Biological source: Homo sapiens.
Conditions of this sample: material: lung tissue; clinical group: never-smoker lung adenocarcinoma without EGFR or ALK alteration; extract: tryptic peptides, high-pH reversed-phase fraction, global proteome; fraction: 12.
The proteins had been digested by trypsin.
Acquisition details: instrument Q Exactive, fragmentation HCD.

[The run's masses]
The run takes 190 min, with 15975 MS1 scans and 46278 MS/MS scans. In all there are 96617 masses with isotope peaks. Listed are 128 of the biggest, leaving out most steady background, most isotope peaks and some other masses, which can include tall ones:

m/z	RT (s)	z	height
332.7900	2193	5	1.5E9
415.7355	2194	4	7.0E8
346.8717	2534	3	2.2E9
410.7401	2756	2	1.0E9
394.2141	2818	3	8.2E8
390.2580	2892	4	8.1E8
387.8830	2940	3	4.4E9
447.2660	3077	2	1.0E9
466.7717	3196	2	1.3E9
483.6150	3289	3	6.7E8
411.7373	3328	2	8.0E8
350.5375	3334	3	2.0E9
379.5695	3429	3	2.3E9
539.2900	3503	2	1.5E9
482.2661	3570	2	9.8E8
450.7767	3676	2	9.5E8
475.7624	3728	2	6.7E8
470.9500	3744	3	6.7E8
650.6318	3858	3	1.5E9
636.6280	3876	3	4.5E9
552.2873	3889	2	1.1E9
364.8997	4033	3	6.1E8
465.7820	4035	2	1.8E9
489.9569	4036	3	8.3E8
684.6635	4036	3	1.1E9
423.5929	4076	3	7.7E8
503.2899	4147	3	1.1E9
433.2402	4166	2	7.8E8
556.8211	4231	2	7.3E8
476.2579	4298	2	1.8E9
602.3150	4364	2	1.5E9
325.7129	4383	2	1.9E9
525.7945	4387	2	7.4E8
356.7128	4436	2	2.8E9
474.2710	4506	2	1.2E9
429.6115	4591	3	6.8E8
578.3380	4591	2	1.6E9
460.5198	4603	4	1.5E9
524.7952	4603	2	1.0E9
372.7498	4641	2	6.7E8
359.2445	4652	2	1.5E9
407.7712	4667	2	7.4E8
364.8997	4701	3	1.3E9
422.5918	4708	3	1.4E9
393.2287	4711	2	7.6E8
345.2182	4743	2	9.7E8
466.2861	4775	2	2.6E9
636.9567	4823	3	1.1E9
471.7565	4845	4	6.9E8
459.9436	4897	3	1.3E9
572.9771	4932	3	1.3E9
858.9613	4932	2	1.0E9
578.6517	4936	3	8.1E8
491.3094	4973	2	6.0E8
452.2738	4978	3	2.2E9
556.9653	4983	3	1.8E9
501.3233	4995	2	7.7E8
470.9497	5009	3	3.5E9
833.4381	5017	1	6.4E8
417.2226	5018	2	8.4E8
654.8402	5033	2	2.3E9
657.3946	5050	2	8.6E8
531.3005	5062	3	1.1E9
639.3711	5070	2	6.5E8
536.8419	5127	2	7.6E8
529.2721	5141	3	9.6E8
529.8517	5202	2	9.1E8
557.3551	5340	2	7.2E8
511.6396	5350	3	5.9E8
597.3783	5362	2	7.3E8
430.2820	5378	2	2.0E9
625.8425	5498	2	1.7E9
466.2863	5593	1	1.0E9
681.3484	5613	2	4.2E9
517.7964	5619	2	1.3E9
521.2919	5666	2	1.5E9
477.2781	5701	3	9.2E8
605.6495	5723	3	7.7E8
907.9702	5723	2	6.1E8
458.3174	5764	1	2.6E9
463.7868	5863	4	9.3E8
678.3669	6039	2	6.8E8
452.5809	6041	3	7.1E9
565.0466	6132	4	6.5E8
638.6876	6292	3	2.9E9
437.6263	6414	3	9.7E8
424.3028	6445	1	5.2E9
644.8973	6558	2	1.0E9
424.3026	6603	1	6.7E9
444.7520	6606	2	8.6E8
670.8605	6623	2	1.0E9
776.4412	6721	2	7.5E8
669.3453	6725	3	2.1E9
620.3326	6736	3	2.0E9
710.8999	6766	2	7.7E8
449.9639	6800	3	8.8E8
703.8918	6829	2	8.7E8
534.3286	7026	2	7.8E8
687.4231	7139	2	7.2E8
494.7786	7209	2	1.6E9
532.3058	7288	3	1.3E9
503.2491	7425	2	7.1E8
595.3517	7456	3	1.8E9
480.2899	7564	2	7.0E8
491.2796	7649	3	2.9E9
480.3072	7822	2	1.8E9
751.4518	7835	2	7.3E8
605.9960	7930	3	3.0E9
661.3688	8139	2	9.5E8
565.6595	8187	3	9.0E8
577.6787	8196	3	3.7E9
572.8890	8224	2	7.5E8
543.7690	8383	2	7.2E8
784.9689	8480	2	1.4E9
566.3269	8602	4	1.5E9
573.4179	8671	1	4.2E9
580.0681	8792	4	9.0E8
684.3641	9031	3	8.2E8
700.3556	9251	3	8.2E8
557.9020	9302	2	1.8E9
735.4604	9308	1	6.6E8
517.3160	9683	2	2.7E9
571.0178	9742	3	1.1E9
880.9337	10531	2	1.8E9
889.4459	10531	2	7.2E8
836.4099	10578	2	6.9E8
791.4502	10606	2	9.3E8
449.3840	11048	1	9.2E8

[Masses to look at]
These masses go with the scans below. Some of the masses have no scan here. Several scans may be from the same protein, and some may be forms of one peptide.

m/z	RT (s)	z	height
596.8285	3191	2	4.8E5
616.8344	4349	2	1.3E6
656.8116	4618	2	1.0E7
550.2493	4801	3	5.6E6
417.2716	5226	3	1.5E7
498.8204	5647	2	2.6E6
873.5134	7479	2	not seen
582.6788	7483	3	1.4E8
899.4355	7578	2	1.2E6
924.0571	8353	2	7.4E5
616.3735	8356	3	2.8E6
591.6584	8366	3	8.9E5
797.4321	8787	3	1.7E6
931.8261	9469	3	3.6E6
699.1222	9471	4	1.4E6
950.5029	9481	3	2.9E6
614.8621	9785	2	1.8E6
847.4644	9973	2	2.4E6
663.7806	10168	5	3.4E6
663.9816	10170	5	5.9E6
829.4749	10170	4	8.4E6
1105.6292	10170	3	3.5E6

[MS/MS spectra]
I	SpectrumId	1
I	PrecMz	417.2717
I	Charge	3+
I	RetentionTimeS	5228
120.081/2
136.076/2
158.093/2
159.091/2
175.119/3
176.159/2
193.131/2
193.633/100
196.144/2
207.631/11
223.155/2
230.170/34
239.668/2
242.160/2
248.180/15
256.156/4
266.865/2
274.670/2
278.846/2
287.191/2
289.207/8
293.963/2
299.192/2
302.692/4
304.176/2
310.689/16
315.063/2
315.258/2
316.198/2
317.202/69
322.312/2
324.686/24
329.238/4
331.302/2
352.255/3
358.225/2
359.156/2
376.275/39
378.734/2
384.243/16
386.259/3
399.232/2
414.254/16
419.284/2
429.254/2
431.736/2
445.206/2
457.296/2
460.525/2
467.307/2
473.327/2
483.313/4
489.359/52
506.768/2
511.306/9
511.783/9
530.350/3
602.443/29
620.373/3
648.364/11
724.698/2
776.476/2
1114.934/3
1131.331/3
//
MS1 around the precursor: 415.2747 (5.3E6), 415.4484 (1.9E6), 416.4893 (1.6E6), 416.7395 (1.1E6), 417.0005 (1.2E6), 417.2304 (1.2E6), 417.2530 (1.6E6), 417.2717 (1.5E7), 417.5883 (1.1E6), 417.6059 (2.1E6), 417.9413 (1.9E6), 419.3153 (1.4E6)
Top candidate: [+229.1629]-SPPHLIK[+229.1629]
Confidence in the match: 0.99
Assignments: 376.275 -> y1 +K[+229.1629], 489.359 -> y2 +I, 602.443 -> y3 +L, 467.307 -> y6++ +PPH, 317.202 -> b1 +[+229.1629]-S, 414.254 -> b2 +P, 511.306 -> b3 +P, 648.364 -> b4 +H, 324.686 -> b4++, 289.207 -> a1, 386.259 -> a2, 483.313 -> a3, 620.373 -> a4, 230.170 -> cleaved tag

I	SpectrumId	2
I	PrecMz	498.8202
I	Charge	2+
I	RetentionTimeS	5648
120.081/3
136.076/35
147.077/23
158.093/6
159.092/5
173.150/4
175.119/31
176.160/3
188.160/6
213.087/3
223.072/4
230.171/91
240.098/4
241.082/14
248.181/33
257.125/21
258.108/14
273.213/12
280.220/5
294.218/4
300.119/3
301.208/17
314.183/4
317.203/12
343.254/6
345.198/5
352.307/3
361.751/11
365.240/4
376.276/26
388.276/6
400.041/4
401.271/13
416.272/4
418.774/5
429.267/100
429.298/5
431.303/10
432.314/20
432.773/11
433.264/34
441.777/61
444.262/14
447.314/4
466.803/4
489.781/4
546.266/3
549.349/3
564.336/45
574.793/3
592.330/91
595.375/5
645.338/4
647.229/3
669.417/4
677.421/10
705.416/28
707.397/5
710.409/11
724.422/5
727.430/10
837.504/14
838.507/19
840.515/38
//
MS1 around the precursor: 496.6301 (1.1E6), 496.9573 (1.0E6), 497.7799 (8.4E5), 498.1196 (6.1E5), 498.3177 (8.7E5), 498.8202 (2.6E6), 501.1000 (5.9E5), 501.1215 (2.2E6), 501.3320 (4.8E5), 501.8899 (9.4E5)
Top candidate: no confident match

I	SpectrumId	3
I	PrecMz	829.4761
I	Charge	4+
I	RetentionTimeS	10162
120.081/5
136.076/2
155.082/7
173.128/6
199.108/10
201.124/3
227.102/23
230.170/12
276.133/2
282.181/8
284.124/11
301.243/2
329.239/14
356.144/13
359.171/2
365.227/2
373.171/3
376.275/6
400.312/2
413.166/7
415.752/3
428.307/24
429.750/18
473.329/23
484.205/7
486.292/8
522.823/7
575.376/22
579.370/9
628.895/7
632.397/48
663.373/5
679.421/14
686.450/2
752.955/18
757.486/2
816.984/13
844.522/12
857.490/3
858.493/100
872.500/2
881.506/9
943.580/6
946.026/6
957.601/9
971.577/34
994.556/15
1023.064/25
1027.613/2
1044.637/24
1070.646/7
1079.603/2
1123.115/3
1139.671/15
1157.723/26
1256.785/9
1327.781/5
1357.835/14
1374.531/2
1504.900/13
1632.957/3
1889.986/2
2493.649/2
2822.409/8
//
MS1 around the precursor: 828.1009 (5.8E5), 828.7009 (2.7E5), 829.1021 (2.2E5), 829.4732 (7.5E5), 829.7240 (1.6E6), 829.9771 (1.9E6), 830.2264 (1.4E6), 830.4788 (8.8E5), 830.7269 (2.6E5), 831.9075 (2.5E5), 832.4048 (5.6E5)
Top candidate: [+229.1629]-VVFGPELVSLGPEEQFTVLSLSAGRPK[+229.1629]
Confidence in the match: 0.99
Assignments: 376.275 -> y1 +K[+229.1629], 473.329 -> y2 +P, 686.450 -> y4 +GR, 757.486 -> y5 +A, 844.522 -> y6 +S, 282.181 -> y6+++, 957.601 -> y7 +L, 1044.637 -> y8 +S, 522.823 -> y8++, 1157.723 -> y9 +L, 579.370 -> y9++, 1256.785 -> y10 +V, 628.895 -> y10++, 1357.835 -> y11 +T, 679.421 -> y11++, 1504.900 -> y12 +F, 752.955 -> y12++, 1632.957 -> y13 +Q, 816.984 -> y13++, 881.506 -> y14++ +E, 946.026 -> y15++ +E, 994.556 -> y16++ +P, 663.373 -> y16+++, 1023.064 -> y17++ +G, 1079.603 -> y18++ +L, 1123.115 -> y19++ +S, 329.239 -> b1 +[+229.1629]-V, 428.307 -> b2 +V, 575.376 -> b3 +F, 632.397 -> b4 +G, 858.493 -> b6 +PE, 971.577 -> b7 +L, 1070.646 -> b8 +V, 1327.781 -> b11 +SLG, 1027.613 -> y8-NH3, 872.500 -> y14-H2O++, 1139.671 -> b9-H2O, 301.243 -> a1, 400.312 -> a2, 943.580 -> a7, 155.082 -> int GP, 173.128 -> int SL-CO, 199.108 -> int PE-CO, 201.124 -> int SL, 227.102 -> int PE, 276.133 -> int QF, 284.124 -> int GPE, 356.144 -> int PEE, 413.166 -> int GPEE, 484.205 -> int PEEQ, 120.081 -> imm. F, 230.170 -> cleaved tag

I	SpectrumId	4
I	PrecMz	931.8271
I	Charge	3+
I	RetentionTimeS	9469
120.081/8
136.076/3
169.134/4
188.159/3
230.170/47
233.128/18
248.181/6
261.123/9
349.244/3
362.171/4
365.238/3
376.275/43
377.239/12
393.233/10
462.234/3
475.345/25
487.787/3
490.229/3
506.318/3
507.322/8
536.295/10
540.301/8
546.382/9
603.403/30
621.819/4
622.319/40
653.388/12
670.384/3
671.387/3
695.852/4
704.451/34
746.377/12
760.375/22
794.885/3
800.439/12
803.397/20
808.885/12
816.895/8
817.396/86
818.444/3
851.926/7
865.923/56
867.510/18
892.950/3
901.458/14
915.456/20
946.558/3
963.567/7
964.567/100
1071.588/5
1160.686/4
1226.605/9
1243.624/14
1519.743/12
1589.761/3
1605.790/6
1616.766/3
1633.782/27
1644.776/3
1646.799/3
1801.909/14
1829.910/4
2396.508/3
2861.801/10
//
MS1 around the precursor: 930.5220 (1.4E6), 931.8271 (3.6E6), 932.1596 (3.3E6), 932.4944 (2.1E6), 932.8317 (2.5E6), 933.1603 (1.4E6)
Top candidate: [+229.1629]-FYLFRDGDFENPVPYTGAVK[+229.1629]
Confidence in the match: 0.99
Assignments: 376.275 -> y1 +K[+229.1629], 475.345 -> y2 +V, 546.382 -> y3 +A, 603.403 -> y4 +G, 704.451 -> y5 +T, 867.510 -> y6 +Y, 964.567 -> y7 +P, 1160.686 -> y9 +PV, 377.239 -> b1 +[+229.1629]-F, 540.301 -> b2 +Y, 653.388 -> b3 +L, 1071.588 -> b6 +FRD, 536.295 -> b6++, 1243.624 -> b8 +GD, 622.319 -> b8++, 695.852 -> b9++ +F, 1519.743 -> b10 +E, 760.375 -> b10++, 1633.782 -> b11 +N, 817.396 -> b11++, 865.923 -> b12++ +P, 1829.910 -> b13 +V, 915.456 -> b13++, 946.558 -> y7-H2O, 1226.605 -> b8-NH3, 1616.766 -> b11-NH3, 808.885 -> b11-NH3++, 349.244 -> a1, 1605.790 -> a11, 1801.909 -> a13, 233.128 -> int PY-CO, 261.123 -> int PY, 362.171 -> int PYT, 490.229 -> int PYTGA, 120.081 -> imm. F, 136.076 -> imm. Y, 230.170 -> cleaved tag

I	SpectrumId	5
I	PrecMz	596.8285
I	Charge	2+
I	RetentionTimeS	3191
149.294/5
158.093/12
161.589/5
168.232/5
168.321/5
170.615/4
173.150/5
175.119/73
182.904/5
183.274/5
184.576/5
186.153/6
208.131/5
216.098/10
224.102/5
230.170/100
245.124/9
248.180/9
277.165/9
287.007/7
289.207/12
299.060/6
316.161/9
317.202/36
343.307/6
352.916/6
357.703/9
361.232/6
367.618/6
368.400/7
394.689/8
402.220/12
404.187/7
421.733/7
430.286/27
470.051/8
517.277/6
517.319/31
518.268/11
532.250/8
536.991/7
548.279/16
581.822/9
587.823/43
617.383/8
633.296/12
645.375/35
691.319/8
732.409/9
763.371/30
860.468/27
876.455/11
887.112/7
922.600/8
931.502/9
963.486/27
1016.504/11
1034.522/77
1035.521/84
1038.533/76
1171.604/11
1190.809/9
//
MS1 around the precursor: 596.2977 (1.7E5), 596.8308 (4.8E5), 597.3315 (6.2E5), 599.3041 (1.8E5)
Top candidate: [+229.1629]-SLSQSQASR
Confidence in the match: 0.99
Assignments: 175.119 -> y1 +R, 548.279 -> y5, 763.371 -> y7 +SQ, 876.455 -> y8 +L, 317.202 -> b1 +[+229.1629]-S, 430.286 -> b2 +L, 517.319 -> b3 +S, 645.375 -> b4 +Q, 732.409 -> b5 +S, 860.468 -> b6 +Q, 931.502 -> b7 +A, 158.093 -> y1-NH3, 245.124 -> y2-NH3, 316.161 -> y3-NH3, 289.207 -> a1, 617.383 -> a4, 587.823 -> precursor-H2O++, 230.170 -> cleaved tag

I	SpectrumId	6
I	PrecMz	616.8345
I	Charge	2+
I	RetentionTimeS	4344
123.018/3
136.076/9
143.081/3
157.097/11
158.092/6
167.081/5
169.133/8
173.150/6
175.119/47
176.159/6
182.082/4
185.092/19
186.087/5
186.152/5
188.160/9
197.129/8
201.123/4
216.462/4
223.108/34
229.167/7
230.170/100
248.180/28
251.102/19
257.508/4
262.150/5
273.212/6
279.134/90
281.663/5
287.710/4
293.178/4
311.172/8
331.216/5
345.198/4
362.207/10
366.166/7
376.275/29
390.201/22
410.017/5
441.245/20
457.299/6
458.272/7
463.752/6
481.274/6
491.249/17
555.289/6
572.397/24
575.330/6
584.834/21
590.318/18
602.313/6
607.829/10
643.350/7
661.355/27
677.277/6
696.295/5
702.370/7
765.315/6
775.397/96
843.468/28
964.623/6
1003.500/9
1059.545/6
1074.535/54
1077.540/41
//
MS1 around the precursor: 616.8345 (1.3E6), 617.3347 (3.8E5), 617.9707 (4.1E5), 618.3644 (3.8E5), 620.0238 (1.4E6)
Top candidate: [+229.1629]-C[+57.0215]TVANPVSR
Confidence in the match: 0.99
Assignments: 175.119 -> y1 +R, 262.150 -> y2 +S, 458.272 -> y4 +PV, 643.350 -> y6 +AN, 843.468 -> y8 +TV, 390.201 -> b1 +[+229.1629]-C[+57.0215], 491.249 -> b2 +T, 590.318 -> b3 +V, 661.355 -> b4 +A, 775.397 -> b5 +N, 158.092 -> y1-NH3, 441.245 -> y4-NH3, 555.289 -> y5-NH3, 362.207 -> a1, 607.829 -> precursor-H2O++, 311.172 -> int NPV, 230.170 -> cleaved tag

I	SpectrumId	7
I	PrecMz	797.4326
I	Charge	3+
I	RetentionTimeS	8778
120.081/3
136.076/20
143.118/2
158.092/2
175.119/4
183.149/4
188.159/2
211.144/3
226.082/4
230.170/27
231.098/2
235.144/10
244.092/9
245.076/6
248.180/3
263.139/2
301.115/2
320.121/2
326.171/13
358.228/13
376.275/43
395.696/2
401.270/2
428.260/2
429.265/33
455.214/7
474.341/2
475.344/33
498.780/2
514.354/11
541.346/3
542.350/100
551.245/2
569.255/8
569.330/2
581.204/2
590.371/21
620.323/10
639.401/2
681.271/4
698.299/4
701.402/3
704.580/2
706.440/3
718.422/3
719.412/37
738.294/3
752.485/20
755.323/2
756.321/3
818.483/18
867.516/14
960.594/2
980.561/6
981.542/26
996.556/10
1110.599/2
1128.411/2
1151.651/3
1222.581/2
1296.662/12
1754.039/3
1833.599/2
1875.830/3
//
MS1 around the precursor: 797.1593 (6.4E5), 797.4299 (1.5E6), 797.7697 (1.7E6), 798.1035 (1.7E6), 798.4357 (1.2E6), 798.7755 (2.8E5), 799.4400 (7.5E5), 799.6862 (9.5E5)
Top candidate: [+229.1629]-QAIPLDENEGIYVQ[+0.9840]DVK[+229.1629]
Confidence in the match: 0.99
Assignments: 376.275 -> y1 +K[+229.1629], 475.344 -> y2 +V, 590.371 -> y3 +D, 719.412 -> y4 +Q[+0.9840], 818.483 -> y5 +V, 981.542 -> y6 +Y, 1151.651 -> y8 +GI, 358.228 -> b1 +[+229.1629]-Q, 429.265 -> b2 +A, 542.350 -> b3 +I, 639.401 -> b4 +P, 752.485 -> b5 +L, 867.516 -> b6 +D, 996.556 -> b7 +E, 1110.599 -> b8 +N, 1296.662 -> b10 +EG, 701.402 -> y4-H2O, 401.270 -> a2, 514.354 -> a3, 183.149 -> int IP-CO, 211.144 -> int IP, 226.082 -> int EN-H2O, 235.144 -> int YV-CO, 244.092 -> int EN, 245.076 -> int DE, 263.139 -> int YV, 301.115 -> int NEG, 326.171 -> int PLD, 455.214 -> int PLDE, 569.255 -> int PLDEN, 698.299 -> int PLDENE, 136.076 -> imm. Y, 230.170 -> cleaved tag

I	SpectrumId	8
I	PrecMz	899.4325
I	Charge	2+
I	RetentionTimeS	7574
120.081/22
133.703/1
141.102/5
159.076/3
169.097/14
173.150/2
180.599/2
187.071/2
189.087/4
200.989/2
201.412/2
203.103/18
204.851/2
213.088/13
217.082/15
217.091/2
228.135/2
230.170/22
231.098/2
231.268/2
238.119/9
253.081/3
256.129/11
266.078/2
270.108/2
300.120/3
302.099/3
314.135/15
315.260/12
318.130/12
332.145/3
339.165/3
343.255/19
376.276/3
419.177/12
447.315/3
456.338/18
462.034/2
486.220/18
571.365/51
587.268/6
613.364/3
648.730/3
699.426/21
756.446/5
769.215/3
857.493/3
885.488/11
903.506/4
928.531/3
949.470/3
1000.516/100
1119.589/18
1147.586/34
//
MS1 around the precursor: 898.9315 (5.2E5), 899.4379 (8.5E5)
Top candidate: [+229.1629]-ILDQGEDFPASEM[+15.9949]T
Confidence in the match: 0.70
Also possible: [+229.1629]-ILDQGEDFP[+15.9949]ASEMT (confidence 0.15)
Too few site-determining ions to place the modification firmly.
Assignments (best match): 343.255 -> b1 +[+229.1629]-I, 456.338 -> b2 +L, 571.365 -> b3 +D, 699.426 -> b4 +Q, 756.446 -> b5 +G, 885.488 -> b6 +E, 1000.516 -> b7 +D, 1147.586 -> b8 +F, 203.103 -> y2-CH4SO, 332.145 -> y3-CH4SO, 419.177 -> y4-CH4SO, 587.268 -> y6-CH4SO, 315.260 -> a1, 857.493 -> a6, 1119.589 -> a8, 141.102 -> int PA-CO, 159.076 -> int AS, 169.097 -> int PA, 187.071 -> int GE, 189.087 -> int SE-CO, 217.082 -> int SE, 238.119 -> int PAS-H2O, 256.129 -> int PAS, 302.099 -> int GED, 120.081 -> imm. F, 230.170 -> cleaved tag

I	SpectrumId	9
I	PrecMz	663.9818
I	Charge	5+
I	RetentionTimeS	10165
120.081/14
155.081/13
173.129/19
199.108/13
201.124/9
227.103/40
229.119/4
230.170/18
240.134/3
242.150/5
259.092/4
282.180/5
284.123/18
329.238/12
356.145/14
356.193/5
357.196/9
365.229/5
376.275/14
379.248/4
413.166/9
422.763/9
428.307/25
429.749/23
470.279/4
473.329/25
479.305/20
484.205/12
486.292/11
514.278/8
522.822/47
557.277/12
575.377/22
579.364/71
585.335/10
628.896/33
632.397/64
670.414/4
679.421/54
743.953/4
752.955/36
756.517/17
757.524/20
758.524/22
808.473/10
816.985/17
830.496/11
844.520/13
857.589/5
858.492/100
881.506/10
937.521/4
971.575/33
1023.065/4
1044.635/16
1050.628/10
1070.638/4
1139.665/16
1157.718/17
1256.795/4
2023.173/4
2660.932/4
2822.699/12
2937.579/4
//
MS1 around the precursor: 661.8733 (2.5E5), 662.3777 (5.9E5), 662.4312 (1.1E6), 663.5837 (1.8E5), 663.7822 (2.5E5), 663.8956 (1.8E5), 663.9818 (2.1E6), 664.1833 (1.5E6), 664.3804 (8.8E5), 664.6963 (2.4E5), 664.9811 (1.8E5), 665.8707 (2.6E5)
Top candidate: [+229.1629]-VVFGPELVSLGPEEQFTVLSLSAGRPK[+229.1629] isolated at M+1
Confidence in the match: 0.99
Assignments: 376.275 -> y1 +K[+229.1629], 473.329 -> y2 +P, 379.248 -> y5++ +AGR, 844.520 -> y6 +S, 422.763 -> y6++, 282.180 -> y6+++, 479.305 -> y7++ +L, 1044.635 -> y8 +S, 522.822 -> y8++, 1157.718 -> y9 +L, 579.364 -> y9++, 1256.795 -> y10 +V, 628.896 -> y10++, 679.421 -> y11++ +T, 752.955 -> y12++ +F, 816.985 -> y13++ +Q, 881.506 -> y14++ +E, 1023.065 -> y17++ +GPE, 329.238 -> b1 +[+229.1629]-V, 428.307 -> b2 +V, 575.377 -> b3 +F, 632.397 -> b4 +G, 858.492 -> b6 +PE, 971.575 -> b7 +L, 1070.638 -> b8 +V, 670.414 -> y11-H2O++, 743.953 -> y12-H2O++, 808.473 -> y13-NH3++, 937.521 -> y15-NH3++, 1139.665 -> b9-H2O, 830.496 -> a6, 155.081 -> int GP, 173.129 -> int SL-CO, 199.108 -> int PE-CO, 201.124 -> int SL, 227.103 -> int PE, 259.092 -> int EE, 284.123 -> int GPE, 356.145 -> int PEE, 413.166 -> int GPEE, 484.205 -> int PEEQ, 120.081 -> imm. F, 230.170 -> cleaved tag

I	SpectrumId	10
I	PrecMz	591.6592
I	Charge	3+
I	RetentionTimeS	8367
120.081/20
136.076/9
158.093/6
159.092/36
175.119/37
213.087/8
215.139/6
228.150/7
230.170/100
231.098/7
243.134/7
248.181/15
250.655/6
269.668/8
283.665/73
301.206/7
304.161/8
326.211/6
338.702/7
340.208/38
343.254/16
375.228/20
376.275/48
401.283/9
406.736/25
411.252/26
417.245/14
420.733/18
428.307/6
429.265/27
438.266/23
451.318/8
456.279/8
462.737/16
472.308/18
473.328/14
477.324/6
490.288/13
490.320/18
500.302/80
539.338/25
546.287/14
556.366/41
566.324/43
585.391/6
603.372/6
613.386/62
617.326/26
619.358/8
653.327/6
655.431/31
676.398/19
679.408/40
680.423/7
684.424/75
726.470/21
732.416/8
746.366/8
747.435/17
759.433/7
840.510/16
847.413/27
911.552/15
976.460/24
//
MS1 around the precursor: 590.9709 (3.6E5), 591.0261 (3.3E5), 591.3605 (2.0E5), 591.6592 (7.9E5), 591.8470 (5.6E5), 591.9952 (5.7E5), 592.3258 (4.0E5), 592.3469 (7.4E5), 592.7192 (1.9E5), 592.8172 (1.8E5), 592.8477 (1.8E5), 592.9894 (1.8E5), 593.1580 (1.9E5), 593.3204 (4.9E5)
Top candidate: [+229.1629]-AQALAIETEAELQ[+0.9840]R
Confidence in the match: 0.99
Assignments: 175.119 -> y1 +R, 304.161 -> y2 +Q[+0.9840], 417.245 -> y3 +L, 546.287 -> y4 +E, 617.326 -> y5 +A, 746.366 -> y6 +E, 847.413 -> y7 +T, 976.460 -> y8 +E, 301.206 -> b1 +[+229.1629]-A, 429.265 -> b2 +Q, 500.302 -> b3 +A, 613.386 -> b4 +L, 684.424 -> b5 +A, 158.093 -> y1-NH3, 411.252 -> b2-H2O, 472.308 -> a3, 585.391 -> a4, 230.170 -> cleaved tag

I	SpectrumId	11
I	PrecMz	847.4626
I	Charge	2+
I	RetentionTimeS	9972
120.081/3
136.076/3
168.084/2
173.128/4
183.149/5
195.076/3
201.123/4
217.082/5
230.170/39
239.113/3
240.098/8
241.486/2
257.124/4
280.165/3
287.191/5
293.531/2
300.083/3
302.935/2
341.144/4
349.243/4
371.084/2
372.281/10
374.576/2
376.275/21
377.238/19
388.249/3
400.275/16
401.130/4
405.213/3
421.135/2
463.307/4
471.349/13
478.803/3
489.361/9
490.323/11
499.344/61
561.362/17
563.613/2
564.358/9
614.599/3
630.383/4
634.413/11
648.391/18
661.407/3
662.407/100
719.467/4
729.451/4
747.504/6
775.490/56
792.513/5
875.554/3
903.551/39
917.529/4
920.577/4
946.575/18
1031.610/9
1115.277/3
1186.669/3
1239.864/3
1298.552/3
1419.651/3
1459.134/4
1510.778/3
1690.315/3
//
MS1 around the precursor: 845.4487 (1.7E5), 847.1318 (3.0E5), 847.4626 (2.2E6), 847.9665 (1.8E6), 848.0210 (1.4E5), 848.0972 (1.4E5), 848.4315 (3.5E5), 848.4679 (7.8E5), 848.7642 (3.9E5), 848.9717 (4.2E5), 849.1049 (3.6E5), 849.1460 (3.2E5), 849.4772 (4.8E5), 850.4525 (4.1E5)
Top candidate: none found

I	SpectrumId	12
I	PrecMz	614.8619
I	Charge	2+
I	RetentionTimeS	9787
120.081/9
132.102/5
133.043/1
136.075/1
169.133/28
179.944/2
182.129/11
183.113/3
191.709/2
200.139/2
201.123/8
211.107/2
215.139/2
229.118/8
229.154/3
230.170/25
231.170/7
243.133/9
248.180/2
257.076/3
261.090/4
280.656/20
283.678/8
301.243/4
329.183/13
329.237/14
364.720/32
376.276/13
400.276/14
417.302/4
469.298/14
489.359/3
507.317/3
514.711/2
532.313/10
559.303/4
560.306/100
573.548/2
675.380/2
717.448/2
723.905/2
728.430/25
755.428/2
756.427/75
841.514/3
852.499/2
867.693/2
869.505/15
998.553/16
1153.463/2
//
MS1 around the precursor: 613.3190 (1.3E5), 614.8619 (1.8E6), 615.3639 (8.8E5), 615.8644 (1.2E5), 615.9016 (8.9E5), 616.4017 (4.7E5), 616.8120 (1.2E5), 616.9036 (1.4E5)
Top candidate: [+229.1629]-VAC[+57.0215]PVIEVI
Confidence in the match: 0.99
Assignments: 132.102 -> y1 +I, 231.170 -> y2 +V, 329.237 -> b1 +[+229.1629]-V, 400.276 -> b2 +A, 560.306 -> b3 +C[+57.0215], 756.427 -> b5 +PV, 869.505 -> b6 +I, 998.553 -> b7 +E, 301.243 -> a1, 532.313 -> a3, 728.430 -> a5, 841.514 -> a6, 201.123 -> int EV-CO, 211.107 -> int EV-H2O, 215.139 -> int IE-CO, 229.118 -> int EV, 243.133 -> int IE, 133.043 -> imm. C(cam), 230.170 -> cleaved tag

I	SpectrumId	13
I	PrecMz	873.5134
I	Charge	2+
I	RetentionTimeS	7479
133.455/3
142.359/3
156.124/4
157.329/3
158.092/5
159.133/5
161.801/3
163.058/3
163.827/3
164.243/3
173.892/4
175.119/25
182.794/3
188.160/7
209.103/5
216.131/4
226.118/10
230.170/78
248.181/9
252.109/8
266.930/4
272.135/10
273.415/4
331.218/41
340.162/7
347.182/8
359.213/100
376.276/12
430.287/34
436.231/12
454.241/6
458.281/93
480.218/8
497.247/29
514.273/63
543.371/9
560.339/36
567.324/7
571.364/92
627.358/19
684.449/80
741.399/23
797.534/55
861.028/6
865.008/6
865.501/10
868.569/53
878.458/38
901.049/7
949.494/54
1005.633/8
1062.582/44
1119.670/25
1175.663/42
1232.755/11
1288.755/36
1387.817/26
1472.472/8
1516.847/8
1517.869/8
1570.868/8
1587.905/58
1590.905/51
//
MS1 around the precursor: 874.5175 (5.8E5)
Top candidate: [+229.1629]-EVLLLAHNLPQNR
Confidence in the match: 0.99
Assignments: 175.119 -> y1 +R, 514.273 -> y4 +PQN, 627.358 -> y5 +L, 741.399 -> y6 +N, 878.458 -> y7 +H, 949.494 -> y8 +A, 1062.582 -> y9 +L, 1175.663 -> y10 +L, 1288.755 -> y11 +L, 1387.817 -> y12 +V, 359.213 -> b1 +[+229.1629]-E, 458.281 -> b2 +V, 571.364 -> b3 +L, 684.449 -> b4 +L, 797.534 -> b5 +L, 868.569 -> b6 +A, 1005.633 -> b7 +H, 1119.670 -> b8 +N, 560.339 -> b8++, 1232.755 -> b9 +L, 158.092 -> y1-NH3, 272.135 -> y2-NH3, 497.247 -> y4-NH3, 331.218 -> a1, 430.287 -> a2, 543.371 -> a3, 865.008 -> precursor-NH3++, 209.103 -> int AH, 226.118 -> int PQ, 252.109 -> int HN, 340.162 -> int PQN, 436.231 -> int LAHN, 230.170 -> cleaved tag

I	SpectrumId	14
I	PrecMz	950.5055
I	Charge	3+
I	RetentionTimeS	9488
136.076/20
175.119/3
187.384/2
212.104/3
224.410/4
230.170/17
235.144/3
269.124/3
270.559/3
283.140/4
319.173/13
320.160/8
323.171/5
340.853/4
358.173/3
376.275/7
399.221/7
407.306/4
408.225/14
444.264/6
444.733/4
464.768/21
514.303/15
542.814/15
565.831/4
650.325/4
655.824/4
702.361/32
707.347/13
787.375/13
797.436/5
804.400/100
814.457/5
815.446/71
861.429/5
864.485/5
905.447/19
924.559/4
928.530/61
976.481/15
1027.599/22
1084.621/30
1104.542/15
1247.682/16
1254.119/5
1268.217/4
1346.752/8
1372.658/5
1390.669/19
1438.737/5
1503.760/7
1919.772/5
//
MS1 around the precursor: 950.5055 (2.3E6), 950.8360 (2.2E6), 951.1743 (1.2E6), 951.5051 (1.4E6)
Top candidate: [+229.1629]-VDGNSLIVGYVIGTQQATPGPAYSGR
Confidence in the match: 0.99
Assignments: 175.119 -> y1 +R, 319.173 -> y3 +SG, 650.325 -> y6 +PAY, 707.347 -> y7 +G, 804.400 -> y8 +P, 905.447 -> y9 +T, 976.481 -> y10 +A, 1104.542 -> y11 +Q, 1390.669 -> y14 +GTQ, 1503.760 -> y15 +I, 444.264 -> b2 +[+229.1629]-VD, 702.361 -> b5 +GNS, 815.446 -> b6 +L, 928.530 -> b7 +I, 1027.599 -> b8 +V, 1084.621 -> b9 +G, 1247.682 -> b10 +Y, 1346.752 -> b11 +V, 787.375 -> y8-NH3, 1372.658 -> y14-H2O, 797.436 -> b6-H2O, 320.160 -> int VGY, 323.171 -> int PGPA, 358.173 -> int TQQ, 136.076 -> imm. Y, 230.170 -> cleaved tag

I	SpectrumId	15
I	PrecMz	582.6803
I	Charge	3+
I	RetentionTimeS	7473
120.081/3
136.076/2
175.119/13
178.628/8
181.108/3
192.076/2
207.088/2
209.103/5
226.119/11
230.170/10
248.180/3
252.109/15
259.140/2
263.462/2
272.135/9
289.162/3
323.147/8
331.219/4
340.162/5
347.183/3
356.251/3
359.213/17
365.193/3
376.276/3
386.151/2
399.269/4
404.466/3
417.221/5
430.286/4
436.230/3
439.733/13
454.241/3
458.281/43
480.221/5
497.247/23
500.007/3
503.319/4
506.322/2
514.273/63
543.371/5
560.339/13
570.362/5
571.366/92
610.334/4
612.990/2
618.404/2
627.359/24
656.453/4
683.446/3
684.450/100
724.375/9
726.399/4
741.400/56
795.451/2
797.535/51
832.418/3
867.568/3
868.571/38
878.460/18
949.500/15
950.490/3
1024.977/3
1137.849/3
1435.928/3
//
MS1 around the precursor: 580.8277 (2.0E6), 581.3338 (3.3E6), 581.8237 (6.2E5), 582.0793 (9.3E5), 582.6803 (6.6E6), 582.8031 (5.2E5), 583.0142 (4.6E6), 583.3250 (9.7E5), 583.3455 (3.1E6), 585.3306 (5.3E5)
Same neutral mass as scan 13, at another charge and at about the same time. Shared peaks include scan 13's b6, b8++, y1, y4, y5, y6, y7 and y8.
Top candidate: [+229.1629]-EVLLLAHNLPQNR
Confidence in the match: 0.99
Assignments: 175.119 -> y1 +R, 289.162 -> y2 +N, 417.221 -> y3 +Q, 514.273 -> y4 +P, 627.359 -> y5 +L, 741.400 -> y6 +N, 878.460 -> y7 +H, 439.733 -> y7++, 949.500 -> y8 +A, 359.213 -> b1 +[+229.1629]-E, 458.281 -> b2 +V, 571.366 -> b3 +L, 684.450 -> b4 +L, 797.535 -> b5 +L, 868.571 -> b6 +A, 503.319 -> b7++ +H, 560.339 -> b8++ +N, 272.135 -> y2-NH3, 497.247 -> y4-NH3, 610.334 -> y5-NH3, 724.375 -> y6-NH3, 331.219 -> a1, 430.286 -> a2, 543.371 -> a3, 656.453 -> a4, 181.108 -> int AH-CO, 209.103 -> int AH, 226.119 -> int PQ, 252.109 -> int HN, 323.147 -> int AHN, 340.162 -> int PQN, 365.193 -> int HNL, 436.230 -> int LAHN, 230.170 -> cleaved tag

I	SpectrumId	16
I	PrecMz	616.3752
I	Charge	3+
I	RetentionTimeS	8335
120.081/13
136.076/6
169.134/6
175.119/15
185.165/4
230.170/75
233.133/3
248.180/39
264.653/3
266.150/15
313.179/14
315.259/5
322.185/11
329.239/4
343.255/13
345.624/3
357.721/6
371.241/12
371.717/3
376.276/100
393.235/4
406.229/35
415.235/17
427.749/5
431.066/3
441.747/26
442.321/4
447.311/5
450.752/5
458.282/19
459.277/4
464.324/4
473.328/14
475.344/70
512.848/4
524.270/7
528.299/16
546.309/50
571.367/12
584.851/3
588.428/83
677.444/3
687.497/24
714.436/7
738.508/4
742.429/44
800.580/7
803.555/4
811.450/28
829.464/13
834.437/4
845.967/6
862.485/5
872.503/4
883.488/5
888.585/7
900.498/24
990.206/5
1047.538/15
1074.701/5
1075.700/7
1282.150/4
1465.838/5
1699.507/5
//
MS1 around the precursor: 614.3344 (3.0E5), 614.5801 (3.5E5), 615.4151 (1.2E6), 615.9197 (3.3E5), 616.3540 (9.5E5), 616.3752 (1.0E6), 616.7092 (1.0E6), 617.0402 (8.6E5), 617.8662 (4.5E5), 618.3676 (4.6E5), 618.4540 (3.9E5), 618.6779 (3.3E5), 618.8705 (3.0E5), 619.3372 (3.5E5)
Top candidate: [+229.1629]-QTSPVSAM[+15.9949]LVLVK[+229.1629]
Confidence in the match: 0.99
Assignments: 376.276 -> y1 +K[+229.1629], 475.344 -> y2 +V, 588.428 -> y3 +L, 687.497 -> y4 +V, 800.580 -> y5 +L, 459.277 -> b2 +[+229.1629]-QT, 546.309 -> b3 +S, 742.429 -> b5 +PV, 829.464 -> b6 +S, 900.498 -> b7 +A, 1047.538 -> b8 +M[+15.9949], 528.299 -> b3-H2O, 811.450 -> b6-H2O, 714.436 -> a5, 872.503 -> a7, 230.170 -> cleaved tag

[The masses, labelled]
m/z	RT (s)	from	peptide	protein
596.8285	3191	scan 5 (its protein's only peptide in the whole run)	[+229.1629]-SLSQSQASR	ADNP (rests on one peptide)
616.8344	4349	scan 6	[+229.1629]-C[+57.0215]TVANPVSR	MVP
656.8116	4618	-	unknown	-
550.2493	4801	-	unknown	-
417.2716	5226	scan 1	[+229.1629]-SPPHLIK[+229.1629]	GALNT5 (or a close relative)
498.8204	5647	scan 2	unknown	-
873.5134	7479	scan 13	[+229.1629]-EVLLLAHNLPQNR	CEACAM6
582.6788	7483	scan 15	[+229.1629]-EVLLLAHNLPQNR	CEACAM6
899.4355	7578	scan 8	[+229.1629]-ILDQGEDFPASEM[+15.9949]T (site uncertain)	ERP29
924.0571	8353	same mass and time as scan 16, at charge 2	[+229.1629]-QTSPVSAM[+15.9949]LVLVK[+229.1629]	EFEMP1
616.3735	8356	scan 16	[+229.1629]-QTSPVSAM[+15.9949]LVLVK[+229.1629]	EFEMP1
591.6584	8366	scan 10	[+229.1629]-AQALAIETEAELQ[+0.9840]R	MVP
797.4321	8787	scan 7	[+229.1629]-QAIPLDENEGIYVQ[+0.9840]DVK[+229.1629]	MVP
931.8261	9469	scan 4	[+229.1629]-FYLFRDGDFENPVPYTGAVK[+229.1629]	ERP29
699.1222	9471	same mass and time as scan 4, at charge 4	[+229.1629]-FYLFRDGDFENPVPYTGAVK[+229.1629]	ERP29
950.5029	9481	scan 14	[+229.1629]-VDGNSLIVGYVIGTQQATPGPAYSGR	CEACAM6
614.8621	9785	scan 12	[+229.1629]-VAC[+57.0215]PVIEVI	GALNT5
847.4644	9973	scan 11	unknown	-
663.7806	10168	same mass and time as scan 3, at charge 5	[+229.1629]-VVFGPELVSLGPEEQFTVLSLSAGRPK[+229.1629]	MVP
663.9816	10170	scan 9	[+229.1629]-VVFGPELVSLGPEEQFTVLSLSAGRPK[+229.1629] isolated at M+1	MVP
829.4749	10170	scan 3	[+229.1629]-VVFGPELVSLGPEEQFTVLSLSAGRPK[+229.1629]	MVP
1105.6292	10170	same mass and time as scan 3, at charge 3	[+229.1629]-VVFGPELVSLGPEEQFTVLSLSAGRPK[+229.1629]	MVP

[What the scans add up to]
- Scans 1 and 12: 2 peptides of Polypeptide N-acetylgalactosaminyltransferase 5 (GALNT5, Q7Z7M9). These scans cover residues 523-529 and 612-620 of its 940 residues. 1 of the peptides could also come from a close relative.
- Scans 3, 6, 7, 9 and 10: 4 peptides of Major vault protein (MVP, Q14764). These scans cover residues 59-67, 378-394, 480-506 and 748-761 of its 893 residues.
- Scans 4 and 8: 2 peptides of Endoplasmic reticulum resident protein 29 (ERP29, P30040). These scans cover residues 118-137 and 209-222 of its 261 residues.
- Scans 13, 14 and 15: 2 peptides of Cell adhesion molecule CEACAM6 (CEACAM6, P40199). These scans cover residues 50-62 and 73-98 of its 344 residues.